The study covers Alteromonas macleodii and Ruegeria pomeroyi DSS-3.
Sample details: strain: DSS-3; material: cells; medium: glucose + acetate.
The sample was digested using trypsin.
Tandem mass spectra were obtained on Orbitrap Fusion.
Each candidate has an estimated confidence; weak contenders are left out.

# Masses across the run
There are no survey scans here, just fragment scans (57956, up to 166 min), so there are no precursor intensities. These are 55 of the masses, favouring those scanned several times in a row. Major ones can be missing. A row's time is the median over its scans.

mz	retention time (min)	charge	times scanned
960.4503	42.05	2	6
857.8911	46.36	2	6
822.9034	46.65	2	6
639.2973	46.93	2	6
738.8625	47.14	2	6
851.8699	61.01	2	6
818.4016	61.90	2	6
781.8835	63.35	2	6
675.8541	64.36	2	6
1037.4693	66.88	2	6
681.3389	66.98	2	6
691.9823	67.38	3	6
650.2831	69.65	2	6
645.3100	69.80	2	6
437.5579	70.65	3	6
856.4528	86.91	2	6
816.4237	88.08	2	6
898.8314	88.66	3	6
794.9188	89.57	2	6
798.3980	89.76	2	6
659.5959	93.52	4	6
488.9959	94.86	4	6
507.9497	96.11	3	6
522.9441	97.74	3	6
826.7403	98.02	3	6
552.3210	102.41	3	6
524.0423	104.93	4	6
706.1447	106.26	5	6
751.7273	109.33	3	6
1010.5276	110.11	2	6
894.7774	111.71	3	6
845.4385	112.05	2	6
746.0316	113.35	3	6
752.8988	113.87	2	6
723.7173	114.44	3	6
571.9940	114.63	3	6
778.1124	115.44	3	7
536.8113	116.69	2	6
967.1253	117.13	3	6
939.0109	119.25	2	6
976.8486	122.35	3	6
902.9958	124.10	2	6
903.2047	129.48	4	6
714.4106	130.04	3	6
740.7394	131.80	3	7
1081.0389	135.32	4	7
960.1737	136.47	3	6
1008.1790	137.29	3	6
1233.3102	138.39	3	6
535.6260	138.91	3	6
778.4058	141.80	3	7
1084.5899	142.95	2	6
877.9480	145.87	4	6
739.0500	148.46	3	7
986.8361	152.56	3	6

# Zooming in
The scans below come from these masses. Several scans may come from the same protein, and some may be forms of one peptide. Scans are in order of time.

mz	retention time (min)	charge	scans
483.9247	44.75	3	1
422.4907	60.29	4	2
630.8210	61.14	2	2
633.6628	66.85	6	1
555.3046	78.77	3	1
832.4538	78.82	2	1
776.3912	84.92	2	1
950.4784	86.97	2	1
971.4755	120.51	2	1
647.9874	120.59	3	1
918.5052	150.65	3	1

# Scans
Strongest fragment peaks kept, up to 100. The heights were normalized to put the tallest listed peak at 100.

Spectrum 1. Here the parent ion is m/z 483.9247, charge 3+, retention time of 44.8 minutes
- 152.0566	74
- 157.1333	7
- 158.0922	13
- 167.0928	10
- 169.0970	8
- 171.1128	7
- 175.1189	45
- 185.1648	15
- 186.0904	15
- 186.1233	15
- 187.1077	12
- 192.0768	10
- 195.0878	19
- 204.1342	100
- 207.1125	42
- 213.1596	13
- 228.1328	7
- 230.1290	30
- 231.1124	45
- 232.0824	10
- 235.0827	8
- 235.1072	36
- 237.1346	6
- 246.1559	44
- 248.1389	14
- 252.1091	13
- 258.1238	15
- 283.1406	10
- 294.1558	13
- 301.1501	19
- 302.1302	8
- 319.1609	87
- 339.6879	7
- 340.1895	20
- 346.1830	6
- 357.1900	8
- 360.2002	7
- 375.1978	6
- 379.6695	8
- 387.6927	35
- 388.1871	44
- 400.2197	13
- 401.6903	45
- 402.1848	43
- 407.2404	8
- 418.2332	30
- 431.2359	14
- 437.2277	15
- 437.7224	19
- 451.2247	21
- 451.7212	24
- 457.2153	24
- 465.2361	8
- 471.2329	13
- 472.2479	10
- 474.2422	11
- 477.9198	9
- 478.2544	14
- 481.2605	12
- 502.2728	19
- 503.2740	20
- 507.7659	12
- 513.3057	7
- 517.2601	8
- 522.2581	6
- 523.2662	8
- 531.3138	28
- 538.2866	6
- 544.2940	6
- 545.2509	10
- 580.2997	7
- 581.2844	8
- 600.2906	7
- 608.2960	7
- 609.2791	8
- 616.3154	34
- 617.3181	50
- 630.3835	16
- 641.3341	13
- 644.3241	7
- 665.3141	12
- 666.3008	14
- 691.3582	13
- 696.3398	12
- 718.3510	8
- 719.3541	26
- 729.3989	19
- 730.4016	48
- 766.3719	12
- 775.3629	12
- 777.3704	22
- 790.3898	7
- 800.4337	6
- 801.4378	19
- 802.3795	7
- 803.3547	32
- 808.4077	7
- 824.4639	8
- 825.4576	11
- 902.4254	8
Proposed peptide: ARDNPAALSHIER (90%)
Source protein: Pyruvate dehydrogenase E1 component (SPOA0319, Q5LKR2)
Annotation: y1 at 175.1189, b4 at 457.2153, prec-H2O 3+ iso1 at 478.2544, y1-NH3 at 158.0922, y5 at 641.3341, y3-NH3 at 400.2197, b7 at 696.3398, y7 at 825.4576, prec-H2O 3+ at 477.9198, b10 2+ at 517.2601

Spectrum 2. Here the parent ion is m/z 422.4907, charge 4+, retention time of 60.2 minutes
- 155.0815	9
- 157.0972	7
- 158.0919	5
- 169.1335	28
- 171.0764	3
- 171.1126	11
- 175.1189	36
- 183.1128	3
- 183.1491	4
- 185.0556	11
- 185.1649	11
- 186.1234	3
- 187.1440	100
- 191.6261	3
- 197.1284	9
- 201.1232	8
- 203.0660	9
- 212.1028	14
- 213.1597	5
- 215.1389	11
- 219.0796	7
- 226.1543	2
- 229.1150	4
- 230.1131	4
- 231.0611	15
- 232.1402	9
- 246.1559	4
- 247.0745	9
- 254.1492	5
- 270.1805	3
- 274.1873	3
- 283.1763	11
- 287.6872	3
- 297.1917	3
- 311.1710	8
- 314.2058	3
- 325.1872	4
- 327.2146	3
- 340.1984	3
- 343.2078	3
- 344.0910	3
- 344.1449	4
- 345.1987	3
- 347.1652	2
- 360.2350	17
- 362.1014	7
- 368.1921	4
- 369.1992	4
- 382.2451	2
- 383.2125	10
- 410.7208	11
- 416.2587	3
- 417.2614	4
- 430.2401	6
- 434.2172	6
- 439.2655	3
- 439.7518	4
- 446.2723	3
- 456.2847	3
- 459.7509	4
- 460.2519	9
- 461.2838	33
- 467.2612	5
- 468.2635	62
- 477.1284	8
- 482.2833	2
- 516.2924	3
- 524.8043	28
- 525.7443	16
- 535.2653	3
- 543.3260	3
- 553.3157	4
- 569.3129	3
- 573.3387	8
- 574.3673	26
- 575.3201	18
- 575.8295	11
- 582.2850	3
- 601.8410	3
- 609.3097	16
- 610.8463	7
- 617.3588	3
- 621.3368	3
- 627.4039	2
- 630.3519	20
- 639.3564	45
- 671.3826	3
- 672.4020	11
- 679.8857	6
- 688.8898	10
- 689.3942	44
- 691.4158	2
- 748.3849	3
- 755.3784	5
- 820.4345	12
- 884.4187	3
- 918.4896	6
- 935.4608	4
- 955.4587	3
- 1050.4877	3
Proposed peptide: VGGPVGATLGIRPEHAR (99%)
Source protein: Sugar ABC transporter, ATP-binding protein (SPO1835, Q5LSD3)
Annotation: y8 2+ at 468.2635, y1 at 175.1189, y9 2+ at 524.8043, y12-H2O 2+ at 630.3519, y5 at 609.3097, int. GGP at 212.1028, a4 at 283.1763, y13 2+ at 688.8898, y3 at 383.2125, b4 at 311.1710, y11 2+ at 610.8463, b2 at 157.0972, y13-H2O 2+ at 679.8857, y8-NH3 at 918.4896, b6 at 467.2612, y1-NH3 at 158.0919, int. GPV at 254.1492, y7 2+ at 439.7518, y8-NH3 2+ at 459.7509, y2 at 246.1559, int. PVGA at 325.1872, int. GAT at 230.1131, y6-NH3 at 748.3849, y9-NH3 2+ at 516.2924, b8-H2O at 621.3368, a6 at 439.2655, int. GIR at 327.2146, y11-H2O 2+ at 601.8410, a3 at 186.1234
Likely also present: TLDDMDLTGKR (3+, m/z 422.21): b2 at 215.1389, y3 at 360.2350, y4 at 461.2838, y5 at 574.3673, y6 at 689.3942, y7 at 820.4345, y8 at 935.4608, y9 at 1050.4877

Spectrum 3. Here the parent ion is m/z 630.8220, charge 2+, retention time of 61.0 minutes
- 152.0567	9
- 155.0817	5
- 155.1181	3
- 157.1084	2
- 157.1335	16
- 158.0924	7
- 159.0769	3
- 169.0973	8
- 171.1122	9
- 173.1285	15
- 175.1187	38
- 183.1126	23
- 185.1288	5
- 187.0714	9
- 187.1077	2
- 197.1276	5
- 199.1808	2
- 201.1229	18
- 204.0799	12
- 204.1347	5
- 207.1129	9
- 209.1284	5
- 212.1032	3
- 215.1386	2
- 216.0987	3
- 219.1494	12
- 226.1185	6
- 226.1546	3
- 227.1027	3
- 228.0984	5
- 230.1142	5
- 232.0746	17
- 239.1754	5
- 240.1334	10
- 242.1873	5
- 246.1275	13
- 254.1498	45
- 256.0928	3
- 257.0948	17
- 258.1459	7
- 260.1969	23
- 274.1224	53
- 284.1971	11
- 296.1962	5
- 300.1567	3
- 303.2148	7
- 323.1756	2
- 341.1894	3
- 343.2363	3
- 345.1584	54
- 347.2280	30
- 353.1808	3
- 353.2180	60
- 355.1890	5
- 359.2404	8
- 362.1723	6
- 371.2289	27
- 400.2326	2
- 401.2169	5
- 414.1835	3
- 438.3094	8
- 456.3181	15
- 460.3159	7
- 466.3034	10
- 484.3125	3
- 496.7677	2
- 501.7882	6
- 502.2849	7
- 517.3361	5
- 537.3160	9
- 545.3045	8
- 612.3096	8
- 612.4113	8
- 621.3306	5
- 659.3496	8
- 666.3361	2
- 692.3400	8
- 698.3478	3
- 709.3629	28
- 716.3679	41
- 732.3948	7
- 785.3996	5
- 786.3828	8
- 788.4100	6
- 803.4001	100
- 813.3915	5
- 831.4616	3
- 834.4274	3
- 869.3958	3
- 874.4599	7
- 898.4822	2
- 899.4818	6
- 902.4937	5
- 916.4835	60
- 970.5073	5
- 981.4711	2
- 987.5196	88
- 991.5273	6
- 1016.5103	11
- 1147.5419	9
Proposed peptide: LC(cam)ALSGNGELAR (99%)
Source protein: Transcriptional regulator, GntR family (SPOA0417, Q5LKG4)
Annotation: y8 at 803.4001, y10 at 987.5196, y9 at 916.4835, b3 at 345.1584, b2 at 274.1224, y7 at 716.3679, y1 at 175.1187, int. LS-H2O at 183.1126, int. LS at 201.1229, int. C(cam)A at 232.0746, int. AL-CO at 157.1335, int. LS-CO at 173.1285, a2 at 246.1275, int. C(cam)A-CO at 204.0799, int. LSG-H2O at 240.1334, y11 at 1147.5419, int. GE at 187.0714, y6 at 659.3496, y3 at 359.2404, y5 at 545.3045, int. LSG at 258.1459, y1-NH3 at 158.0924, int. AL at 185.1288, int. GE-CO at 159.0769, int. GEL at 300.1567, y1-H2O at 157.1084

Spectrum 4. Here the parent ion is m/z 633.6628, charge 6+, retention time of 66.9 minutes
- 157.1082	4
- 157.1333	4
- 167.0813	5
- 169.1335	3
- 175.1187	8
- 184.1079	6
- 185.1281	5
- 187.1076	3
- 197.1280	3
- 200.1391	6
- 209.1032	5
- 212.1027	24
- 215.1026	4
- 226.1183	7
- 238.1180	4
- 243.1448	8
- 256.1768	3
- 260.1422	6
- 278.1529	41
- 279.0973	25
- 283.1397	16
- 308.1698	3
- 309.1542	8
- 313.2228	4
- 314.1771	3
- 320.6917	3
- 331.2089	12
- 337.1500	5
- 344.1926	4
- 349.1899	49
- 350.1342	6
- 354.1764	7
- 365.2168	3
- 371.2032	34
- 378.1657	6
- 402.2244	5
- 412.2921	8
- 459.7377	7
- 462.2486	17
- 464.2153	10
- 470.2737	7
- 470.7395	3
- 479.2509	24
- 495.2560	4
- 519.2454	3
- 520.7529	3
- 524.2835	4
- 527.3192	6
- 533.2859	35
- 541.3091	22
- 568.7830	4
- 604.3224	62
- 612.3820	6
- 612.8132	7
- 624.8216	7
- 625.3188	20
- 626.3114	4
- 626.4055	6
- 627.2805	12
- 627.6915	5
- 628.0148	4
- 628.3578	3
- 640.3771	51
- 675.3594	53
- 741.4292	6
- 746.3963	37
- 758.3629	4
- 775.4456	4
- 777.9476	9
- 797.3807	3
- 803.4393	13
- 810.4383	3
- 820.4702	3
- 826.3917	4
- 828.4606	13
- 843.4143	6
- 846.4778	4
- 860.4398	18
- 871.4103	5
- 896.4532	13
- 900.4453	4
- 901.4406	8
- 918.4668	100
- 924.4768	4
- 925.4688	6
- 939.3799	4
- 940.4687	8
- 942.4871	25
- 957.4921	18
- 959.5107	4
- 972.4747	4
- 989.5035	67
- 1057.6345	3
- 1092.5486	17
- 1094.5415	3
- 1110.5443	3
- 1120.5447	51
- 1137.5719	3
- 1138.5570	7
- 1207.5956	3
Proposed peptide: no peptide assigned
Part of the spectrum fits: RVDVAVYDAMK (2+, m/z 633.83): b2 at 256.1768, y2 at 278.1529, y3 at 349.1899, b3 at 371.2032, y4 at 464.2153, b4 at 470.2737, b5 at 541.3091, y5 at 627.2805, b6 at 640.3771, y7 at 797.3807, b7 at 803.4393, y8 at 896.4532, b8 at 918.4668, b9 at 989.5035, y10 at 1110.5443, b10 at 1120.5447

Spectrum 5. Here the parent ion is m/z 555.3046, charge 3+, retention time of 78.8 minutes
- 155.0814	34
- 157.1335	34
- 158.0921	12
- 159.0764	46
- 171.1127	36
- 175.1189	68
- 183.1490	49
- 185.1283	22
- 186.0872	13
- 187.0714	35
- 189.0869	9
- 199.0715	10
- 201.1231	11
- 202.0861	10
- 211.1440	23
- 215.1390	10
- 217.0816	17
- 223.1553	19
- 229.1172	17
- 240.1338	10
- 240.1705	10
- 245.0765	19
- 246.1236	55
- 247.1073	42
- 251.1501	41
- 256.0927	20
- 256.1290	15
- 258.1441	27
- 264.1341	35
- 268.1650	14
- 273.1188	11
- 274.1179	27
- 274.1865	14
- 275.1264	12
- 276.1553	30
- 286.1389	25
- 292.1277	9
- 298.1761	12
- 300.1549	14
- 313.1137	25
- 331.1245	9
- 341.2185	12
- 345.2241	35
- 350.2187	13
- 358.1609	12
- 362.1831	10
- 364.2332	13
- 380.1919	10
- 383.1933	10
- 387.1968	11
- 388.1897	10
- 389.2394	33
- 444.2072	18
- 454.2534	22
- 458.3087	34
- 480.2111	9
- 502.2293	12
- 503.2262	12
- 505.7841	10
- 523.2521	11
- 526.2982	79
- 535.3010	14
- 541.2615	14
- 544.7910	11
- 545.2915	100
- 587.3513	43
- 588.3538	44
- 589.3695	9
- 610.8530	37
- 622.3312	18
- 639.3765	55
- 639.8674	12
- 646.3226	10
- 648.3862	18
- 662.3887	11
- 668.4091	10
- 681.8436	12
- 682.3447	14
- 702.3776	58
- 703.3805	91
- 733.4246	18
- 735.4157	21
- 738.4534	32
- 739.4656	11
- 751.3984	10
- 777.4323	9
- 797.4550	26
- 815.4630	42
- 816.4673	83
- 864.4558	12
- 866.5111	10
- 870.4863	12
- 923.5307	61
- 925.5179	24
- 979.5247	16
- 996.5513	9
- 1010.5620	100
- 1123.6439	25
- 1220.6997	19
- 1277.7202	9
Proposed peptide: IGDTGPLSGQVIHIEK (99%)
Source protein: Sugar ABC transporter, ATP-binding protein (SPO1835, Q5LSD3)
Annotation: y9 at 1010.5620, y4 at 526.2982, y8 at 923.5307, y5 at 639.3765, y11 2+ at 610.8530, b2 at 171.1127, y3 at 389.2394, y6 at 738.4534, y2 at 276.1553, a3 at 258.1441, y10 at 1123.6439, b3 at 286.1389, y11 at 1220.6997, b5 at 444.2072, int. TGP at 256.1290, int. GPL at 268.1650, b6 at 541.2615, int. IHI at 364.2332, int. VIH at 350.2187, int. QVI at 341.2185, int. PLS at 298.1761, int. SGQ at 273.1188, b6-H2O at 523.2521, int. HIE-H2O at 362.1831, int. HIE at 380.1919, y9 2+ at 505.7841, y7 at 866.5111, y12 at 1277.7202, int. GDTG at 331.1245

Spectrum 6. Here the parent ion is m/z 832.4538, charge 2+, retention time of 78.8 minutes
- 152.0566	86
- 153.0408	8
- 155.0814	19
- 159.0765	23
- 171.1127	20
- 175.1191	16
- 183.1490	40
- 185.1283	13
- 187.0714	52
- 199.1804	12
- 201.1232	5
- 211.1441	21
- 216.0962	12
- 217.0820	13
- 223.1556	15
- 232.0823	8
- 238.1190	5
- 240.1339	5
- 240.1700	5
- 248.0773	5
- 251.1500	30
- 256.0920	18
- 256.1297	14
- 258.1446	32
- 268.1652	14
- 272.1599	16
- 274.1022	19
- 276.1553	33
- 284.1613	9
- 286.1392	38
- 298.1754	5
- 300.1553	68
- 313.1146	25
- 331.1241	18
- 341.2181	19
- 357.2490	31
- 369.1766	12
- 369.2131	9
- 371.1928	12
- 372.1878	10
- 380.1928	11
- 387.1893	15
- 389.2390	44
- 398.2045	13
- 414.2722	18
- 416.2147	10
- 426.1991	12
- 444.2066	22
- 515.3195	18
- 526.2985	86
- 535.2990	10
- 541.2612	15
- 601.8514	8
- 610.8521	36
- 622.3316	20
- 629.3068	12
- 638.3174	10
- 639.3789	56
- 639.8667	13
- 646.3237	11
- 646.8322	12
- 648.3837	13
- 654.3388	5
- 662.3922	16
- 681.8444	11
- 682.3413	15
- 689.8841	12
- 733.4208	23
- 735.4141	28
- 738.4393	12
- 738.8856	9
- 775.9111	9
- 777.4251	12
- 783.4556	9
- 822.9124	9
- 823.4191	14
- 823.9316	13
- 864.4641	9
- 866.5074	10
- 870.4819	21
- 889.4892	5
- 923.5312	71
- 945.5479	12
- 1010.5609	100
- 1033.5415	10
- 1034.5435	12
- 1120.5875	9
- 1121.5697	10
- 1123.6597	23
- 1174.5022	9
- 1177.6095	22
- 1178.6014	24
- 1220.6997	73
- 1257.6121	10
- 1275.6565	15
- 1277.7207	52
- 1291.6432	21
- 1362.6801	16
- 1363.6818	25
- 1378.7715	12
Same neutral mass as scan 5, in a different charge state and at about the same time. Recurring here: that scan's y4, y5, y7, y8, y9, y11, y11 2+ and y12.
Proposed peptide: IGDTGPLSGQVIHIEK (99%)
Source protein: Sugar ABC transporter, ATP-binding protein (SPO1835, Q5LSD3)
Annotation: y9 at 1010.5609, y4 at 526.2985, y11 at 1220.6997, y8 at 923.5312, y5 at 639.3789, y12 at 1277.7207, y3 at 389.2390, int. PL-CO at 183.1490, b3 at 286.1392, y11 2+ at 610.8521, y2 at 276.1553, a3 at 258.1446, int. IH at 251.1500, int. TG at 159.0765, b5 at 444.2066, int. PL at 211.1441, b2 at 171.1127, int. GP at 155.0814, int. GDT at 274.1022, int. QVI at 341.2181, int. GDT-H2O at 256.0920, int. GDTG at 331.1241, b13 at 1275.6565, int. IH-CO at 223.1556, b4 at 387.1893, b6 at 541.2612, int. TGP at 256.1297, int. GPL at 268.1652, int. DT at 217.0820, prec-NH3 2+ at 823.9316, b4-H2O at 369.1766, y13 2+ at 689.8841, b5-H2O at 426.1991, y13 at 1378.7715, int. HIE at 380.1928, a5 at 416.2147, int. SGQV at 372.1878, y7 at 866.5074, b12-H2O at 1120.5875, y15 2+ at 775.9111, int. TGPL at 369.2131, y14-NH3 2+ at 738.8856, y11-H2O 2+ at 601.8514, int. LS at 201.1232, int. PLS at 298.1754, int. TGP-H2O at 238.1190, b7 at 654.3388

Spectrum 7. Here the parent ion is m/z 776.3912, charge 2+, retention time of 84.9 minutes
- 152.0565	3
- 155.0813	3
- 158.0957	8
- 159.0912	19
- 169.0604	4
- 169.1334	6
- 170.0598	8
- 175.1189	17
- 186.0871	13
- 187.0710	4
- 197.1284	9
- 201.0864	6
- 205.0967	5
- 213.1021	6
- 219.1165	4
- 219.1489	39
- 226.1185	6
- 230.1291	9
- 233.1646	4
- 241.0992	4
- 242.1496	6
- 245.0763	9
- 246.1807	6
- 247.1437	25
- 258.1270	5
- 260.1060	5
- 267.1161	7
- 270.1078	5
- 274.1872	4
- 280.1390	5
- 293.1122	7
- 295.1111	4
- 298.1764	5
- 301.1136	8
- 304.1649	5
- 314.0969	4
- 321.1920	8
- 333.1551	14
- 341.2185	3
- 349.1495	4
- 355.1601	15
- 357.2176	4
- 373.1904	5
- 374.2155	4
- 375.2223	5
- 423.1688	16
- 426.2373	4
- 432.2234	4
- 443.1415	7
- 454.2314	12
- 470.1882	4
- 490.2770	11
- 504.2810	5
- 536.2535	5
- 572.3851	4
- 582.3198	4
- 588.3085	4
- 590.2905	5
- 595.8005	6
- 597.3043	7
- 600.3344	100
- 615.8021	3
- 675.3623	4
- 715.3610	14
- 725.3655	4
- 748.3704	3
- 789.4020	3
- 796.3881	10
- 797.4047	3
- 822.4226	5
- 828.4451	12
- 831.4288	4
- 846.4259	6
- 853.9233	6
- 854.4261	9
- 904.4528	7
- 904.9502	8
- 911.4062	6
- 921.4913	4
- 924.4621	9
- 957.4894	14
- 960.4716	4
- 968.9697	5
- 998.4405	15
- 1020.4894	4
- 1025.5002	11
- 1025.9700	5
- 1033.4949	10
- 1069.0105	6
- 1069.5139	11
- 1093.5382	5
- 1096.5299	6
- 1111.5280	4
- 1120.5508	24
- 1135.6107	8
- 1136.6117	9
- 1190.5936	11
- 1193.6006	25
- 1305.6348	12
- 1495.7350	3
Proposed peptide: VFGQYEIDPGAEVK (99%)
Source protein: Sugar ABC transporter, ATP-binding protein (SPO1835, Q5LSD3)
Annotation: y6 at 600.3344, a2 at 219.1489, b2 at 247.1437, y10 at 1120.5508, int. PGAE at 355.1601, y9 at 957.4894, y7 at 715.3610, int. FGQ at 333.1551, y8 at 828.4451, int. PGAEV at 454.2314, y12 at 1305.6348, y2 at 246.1807, int. PGA at 226.1185, b3 at 304.1649, int. DPG at 270.1078, y3 at 375.2223, int. GQY at 349.1495, b4 at 432.2234, y6-H2O at 582.3198, y11-H2O 2+ at 615.8021
Likely also present: YMQLVPVTSNPATGAAHAAEAAR (3+, m/z 776.06): y1 at 175.1189, b2 at 295.1111, b3 at 423.1688, b4 at 536.2535, y6 at 588.3085, y7 at 725.3655, y10 at 924.4621, y13 at 1193.6006

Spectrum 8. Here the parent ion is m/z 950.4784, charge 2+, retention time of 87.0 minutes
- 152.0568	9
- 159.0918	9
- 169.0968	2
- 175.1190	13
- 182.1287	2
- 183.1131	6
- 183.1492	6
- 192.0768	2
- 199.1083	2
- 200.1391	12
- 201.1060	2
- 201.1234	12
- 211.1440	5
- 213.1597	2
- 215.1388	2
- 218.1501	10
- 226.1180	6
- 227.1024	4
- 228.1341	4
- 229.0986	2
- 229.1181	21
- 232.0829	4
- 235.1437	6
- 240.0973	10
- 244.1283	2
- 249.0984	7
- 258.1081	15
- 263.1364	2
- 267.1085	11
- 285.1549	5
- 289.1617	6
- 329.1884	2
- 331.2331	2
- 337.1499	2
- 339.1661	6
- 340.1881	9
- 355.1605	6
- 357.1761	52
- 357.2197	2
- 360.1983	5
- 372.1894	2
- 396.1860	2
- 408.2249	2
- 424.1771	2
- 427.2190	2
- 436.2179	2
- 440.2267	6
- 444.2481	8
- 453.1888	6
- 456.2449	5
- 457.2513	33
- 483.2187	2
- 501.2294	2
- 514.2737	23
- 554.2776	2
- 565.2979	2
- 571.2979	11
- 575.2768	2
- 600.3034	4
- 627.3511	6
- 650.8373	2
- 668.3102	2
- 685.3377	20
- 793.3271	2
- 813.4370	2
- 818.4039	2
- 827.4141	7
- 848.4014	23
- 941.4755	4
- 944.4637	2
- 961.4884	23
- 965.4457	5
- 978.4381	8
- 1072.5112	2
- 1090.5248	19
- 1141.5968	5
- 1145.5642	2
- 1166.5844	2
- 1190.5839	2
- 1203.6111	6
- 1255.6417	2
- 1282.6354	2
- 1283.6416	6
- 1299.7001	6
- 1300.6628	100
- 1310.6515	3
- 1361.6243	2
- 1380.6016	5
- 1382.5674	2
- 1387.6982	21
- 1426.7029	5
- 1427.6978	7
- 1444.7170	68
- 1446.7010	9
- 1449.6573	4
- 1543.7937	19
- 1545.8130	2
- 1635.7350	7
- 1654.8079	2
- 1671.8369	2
Proposed peptide: VEQVGSPLELYNNPANR (99%)
Source protein: Sugar ABC transporter, ATP-binding protein (SPO1835, Q5LSD3)
Annotation: y11 at 1300.6628, y13 at 1444.7170, b3 at 357.1761, y4 at 457.2513, y7 at 848.4014, y8 at 961.4884, y12 at 1387.6982, b2 at 229.1181, y6 at 685.3377, y9 at 1090.5248, y14 at 1543.7937, int. EQ at 258.1081, y1 at 175.1190, int. QV-CO at 200.1391, a2 at 201.1234, y5 at 571.2979, int. EQ-H2O at 240.0973, int. PLE at 340.1881, y13-NH3 at 1427.6978, y15-H2O 2+ at 827.4141, int. PL-CO at 183.1492, y4-NH3 at 440.2267, int. VGS-H2O at 226.1180, b3-H2O at 339.1661, y11-NH3 at 1283.6416, y2 at 289.1617, y10 at 1203.6111, int. PL at 211.1440, b4 at 456.2449, y3 at 360.1983, int. QVG at 285.1549, b6 at 600.3034, int. QV at 228.1341, prec-H2O 2+ at 941.4755, int. VGS at 244.1283, y11 2+ at 650.8373, int. PA at 169.0968, int. SPLE at 427.2190, y15 at 1671.8369, y15-NH3 at 1654.8079, y6-NH3 at 668.3102, y9-H2O at 1072.5112, int. QVGS at 372.1894, y8-NH3 at 944.4637
Likely also present: EHWGSDVIGMTNMPEAK (2+, m/z 951.43): y2 at 218.1501, b2 at 267.1085, y4 at 444.2481, b3 at 453.1888, y9 at 978.4381, y11 at 1190.5839

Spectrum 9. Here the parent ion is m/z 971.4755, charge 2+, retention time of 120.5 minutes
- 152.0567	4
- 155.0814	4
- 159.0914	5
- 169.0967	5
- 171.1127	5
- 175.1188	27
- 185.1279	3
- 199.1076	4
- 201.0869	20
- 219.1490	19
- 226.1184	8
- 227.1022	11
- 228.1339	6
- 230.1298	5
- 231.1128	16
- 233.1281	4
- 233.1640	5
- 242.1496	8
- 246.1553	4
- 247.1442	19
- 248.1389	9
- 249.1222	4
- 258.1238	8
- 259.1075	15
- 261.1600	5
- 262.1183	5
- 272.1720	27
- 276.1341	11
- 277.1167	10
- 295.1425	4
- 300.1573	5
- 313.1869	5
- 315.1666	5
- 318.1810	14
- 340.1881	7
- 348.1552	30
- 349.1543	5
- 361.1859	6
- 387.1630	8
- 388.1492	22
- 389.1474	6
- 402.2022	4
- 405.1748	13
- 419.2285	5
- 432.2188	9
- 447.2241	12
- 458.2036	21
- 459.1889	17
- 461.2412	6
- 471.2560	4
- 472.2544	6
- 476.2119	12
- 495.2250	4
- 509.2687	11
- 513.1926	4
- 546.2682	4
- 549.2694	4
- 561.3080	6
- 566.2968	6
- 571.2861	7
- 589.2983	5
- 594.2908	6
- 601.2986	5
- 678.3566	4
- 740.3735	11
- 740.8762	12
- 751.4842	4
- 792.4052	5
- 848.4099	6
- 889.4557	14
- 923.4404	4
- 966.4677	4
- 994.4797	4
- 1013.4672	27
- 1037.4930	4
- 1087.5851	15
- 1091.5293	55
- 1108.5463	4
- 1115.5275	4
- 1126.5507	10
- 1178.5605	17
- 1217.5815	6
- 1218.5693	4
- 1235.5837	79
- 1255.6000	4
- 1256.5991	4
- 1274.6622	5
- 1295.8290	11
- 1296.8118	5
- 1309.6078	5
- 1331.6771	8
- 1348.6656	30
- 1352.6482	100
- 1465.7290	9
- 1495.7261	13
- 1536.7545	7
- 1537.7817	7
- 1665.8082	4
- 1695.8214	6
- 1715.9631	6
Proposed peptide: FVAEFIGSPAMNFVAADR (99%)
Source protein: Sugar ABC transporter, ATP-binding protein (SPO1835, Q5LSD3)
Annotation: y12 at 1235.5837, y10 at 1091.5293, int. AEF at 348.1552, y13 at 1348.6656, y1 at 175.1188, b2 at 247.1442, a2 at 219.1490, y11 at 1178.5605, b3 at 318.1810, y14 at 1495.7261, b4 at 447.2241, y4 at 432.2188, int. VAA at 242.1496, y16 at 1695.8214, int. AEFI at 461.2412, y3 at 361.1859, a5 at 566.2968, y12-H2O at 1217.5815, b5 at 594.2908, y16 2+ at 848.4099, y7 at 792.4052, a4 at 419.2285, int. VAE at 300.1573, y9 at 994.4797, y6 at 678.3566, y8 at 923.4404, y10 2+ at 546.2682

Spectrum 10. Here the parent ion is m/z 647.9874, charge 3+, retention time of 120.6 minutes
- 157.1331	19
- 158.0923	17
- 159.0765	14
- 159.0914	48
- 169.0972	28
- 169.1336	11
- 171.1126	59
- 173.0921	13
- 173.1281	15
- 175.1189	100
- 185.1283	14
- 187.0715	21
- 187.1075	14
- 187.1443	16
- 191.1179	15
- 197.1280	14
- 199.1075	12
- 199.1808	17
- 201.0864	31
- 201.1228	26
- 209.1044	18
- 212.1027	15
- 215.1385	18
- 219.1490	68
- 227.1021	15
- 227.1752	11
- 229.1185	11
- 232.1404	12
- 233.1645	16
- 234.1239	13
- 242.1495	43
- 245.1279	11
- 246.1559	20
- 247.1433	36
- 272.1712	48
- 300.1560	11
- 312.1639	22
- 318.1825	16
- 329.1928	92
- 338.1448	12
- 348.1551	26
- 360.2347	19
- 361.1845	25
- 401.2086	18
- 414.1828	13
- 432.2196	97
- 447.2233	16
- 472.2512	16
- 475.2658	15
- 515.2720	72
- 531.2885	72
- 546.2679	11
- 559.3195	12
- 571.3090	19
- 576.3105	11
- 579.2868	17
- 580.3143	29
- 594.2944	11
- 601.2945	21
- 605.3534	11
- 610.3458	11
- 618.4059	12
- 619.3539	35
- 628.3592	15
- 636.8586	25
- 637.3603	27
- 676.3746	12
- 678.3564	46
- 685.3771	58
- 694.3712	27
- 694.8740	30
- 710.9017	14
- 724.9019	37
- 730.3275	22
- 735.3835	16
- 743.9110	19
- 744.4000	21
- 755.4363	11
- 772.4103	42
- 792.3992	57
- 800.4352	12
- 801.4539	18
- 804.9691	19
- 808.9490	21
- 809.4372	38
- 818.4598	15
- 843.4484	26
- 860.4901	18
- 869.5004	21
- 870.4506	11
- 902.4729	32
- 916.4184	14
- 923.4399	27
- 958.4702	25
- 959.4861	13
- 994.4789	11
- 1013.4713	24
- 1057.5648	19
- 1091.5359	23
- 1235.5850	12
The same neutral mass as scan 9, in a different charge state and at about the same time. The peaks in common include that scan's y4, y6, y7, y8, y9, y10, y10 2+ and y12.
Proposed peptide: FVAEFIGSPAMNFVAADR (99%)
Source protein: Sugar ABC transporter, ATP-binding protein (SPO1835, Q5LSD3)
Annotation: y1 at 175.1189, y4 at 432.2196, y5 at 531.2885, a2 at 219.1490, y7 at 792.3992, y6 at 678.3564, int. VAA at 242.1495, b2 at 247.1433, y8 at 923.4399, int. AEF at 348.1551, y3 at 361.1845, y10 at 1091.5359, y1-NH3 at 158.0923, b3 at 318.1825, b4 at 447.2233, int. PAMN at 414.1828, y12 at 1235.5850, int. VAE at 300.1560, y9 at 994.4789, b5 at 594.2944, y10 2+ at 546.2679

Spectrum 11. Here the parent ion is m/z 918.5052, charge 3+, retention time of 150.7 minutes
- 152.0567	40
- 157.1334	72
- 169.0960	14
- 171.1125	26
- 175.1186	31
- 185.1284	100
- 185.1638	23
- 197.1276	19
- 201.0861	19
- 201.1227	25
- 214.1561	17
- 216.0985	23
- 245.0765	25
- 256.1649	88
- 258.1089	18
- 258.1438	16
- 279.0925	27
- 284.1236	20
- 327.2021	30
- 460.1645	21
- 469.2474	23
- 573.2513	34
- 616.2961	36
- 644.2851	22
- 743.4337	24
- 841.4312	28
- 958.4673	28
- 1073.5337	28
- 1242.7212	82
Proposed peptide: unassigned

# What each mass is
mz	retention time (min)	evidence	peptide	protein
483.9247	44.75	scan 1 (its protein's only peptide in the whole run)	ARDNPAALSHIER	Pyruvate dehydrogenase E1 component (Q5LKR2) (rests on one peptide)
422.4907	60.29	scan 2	VGGPVGATLGIRPEHAR	Sugar ABC transporter, ATP-binding protein (Q5LSD3)
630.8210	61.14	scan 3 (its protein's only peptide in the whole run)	LC(cam)ALSGNGELAR	Transcriptional regulator, GntR family (Q5LKG4) (rests on one peptide)
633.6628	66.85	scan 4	unassigned	-
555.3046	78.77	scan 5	IGDTGPLSGQVIHIEK	Sugar ABC transporter, ATP-binding protein (Q5LSD3)
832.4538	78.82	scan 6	IGDTGPLSGQVIHIEK	Sugar ABC transporter, ATP-binding protein (Q5LSD3)
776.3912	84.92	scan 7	VFGQYEIDPGAEVK	Sugar ABC transporter, ATP-binding protein (Q5LSD3)
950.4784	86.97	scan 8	VEQVGSPLELYNNPANR	Sugar ABC transporter, ATP-binding protein (Q5LSD3)
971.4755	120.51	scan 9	FVAEFIGSPAMNFVAADR	Sugar ABC transporter, ATP-binding protein (Q5LSD3)
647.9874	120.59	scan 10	FVAEFIGSPAMNFVAADR	Sugar ABC transporter, ATP-binding protein (Q5LSD3)
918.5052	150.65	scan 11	unassigned	-

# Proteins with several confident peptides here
- Scans 2, 5, 6, 7, 8, 9 and 10: 5 peptides of Sugar ABC transporter, ATP-binding protein (SPO1835, Q5LSD3). These scans cover residues 212-279 and 300-313 of its 333 residues.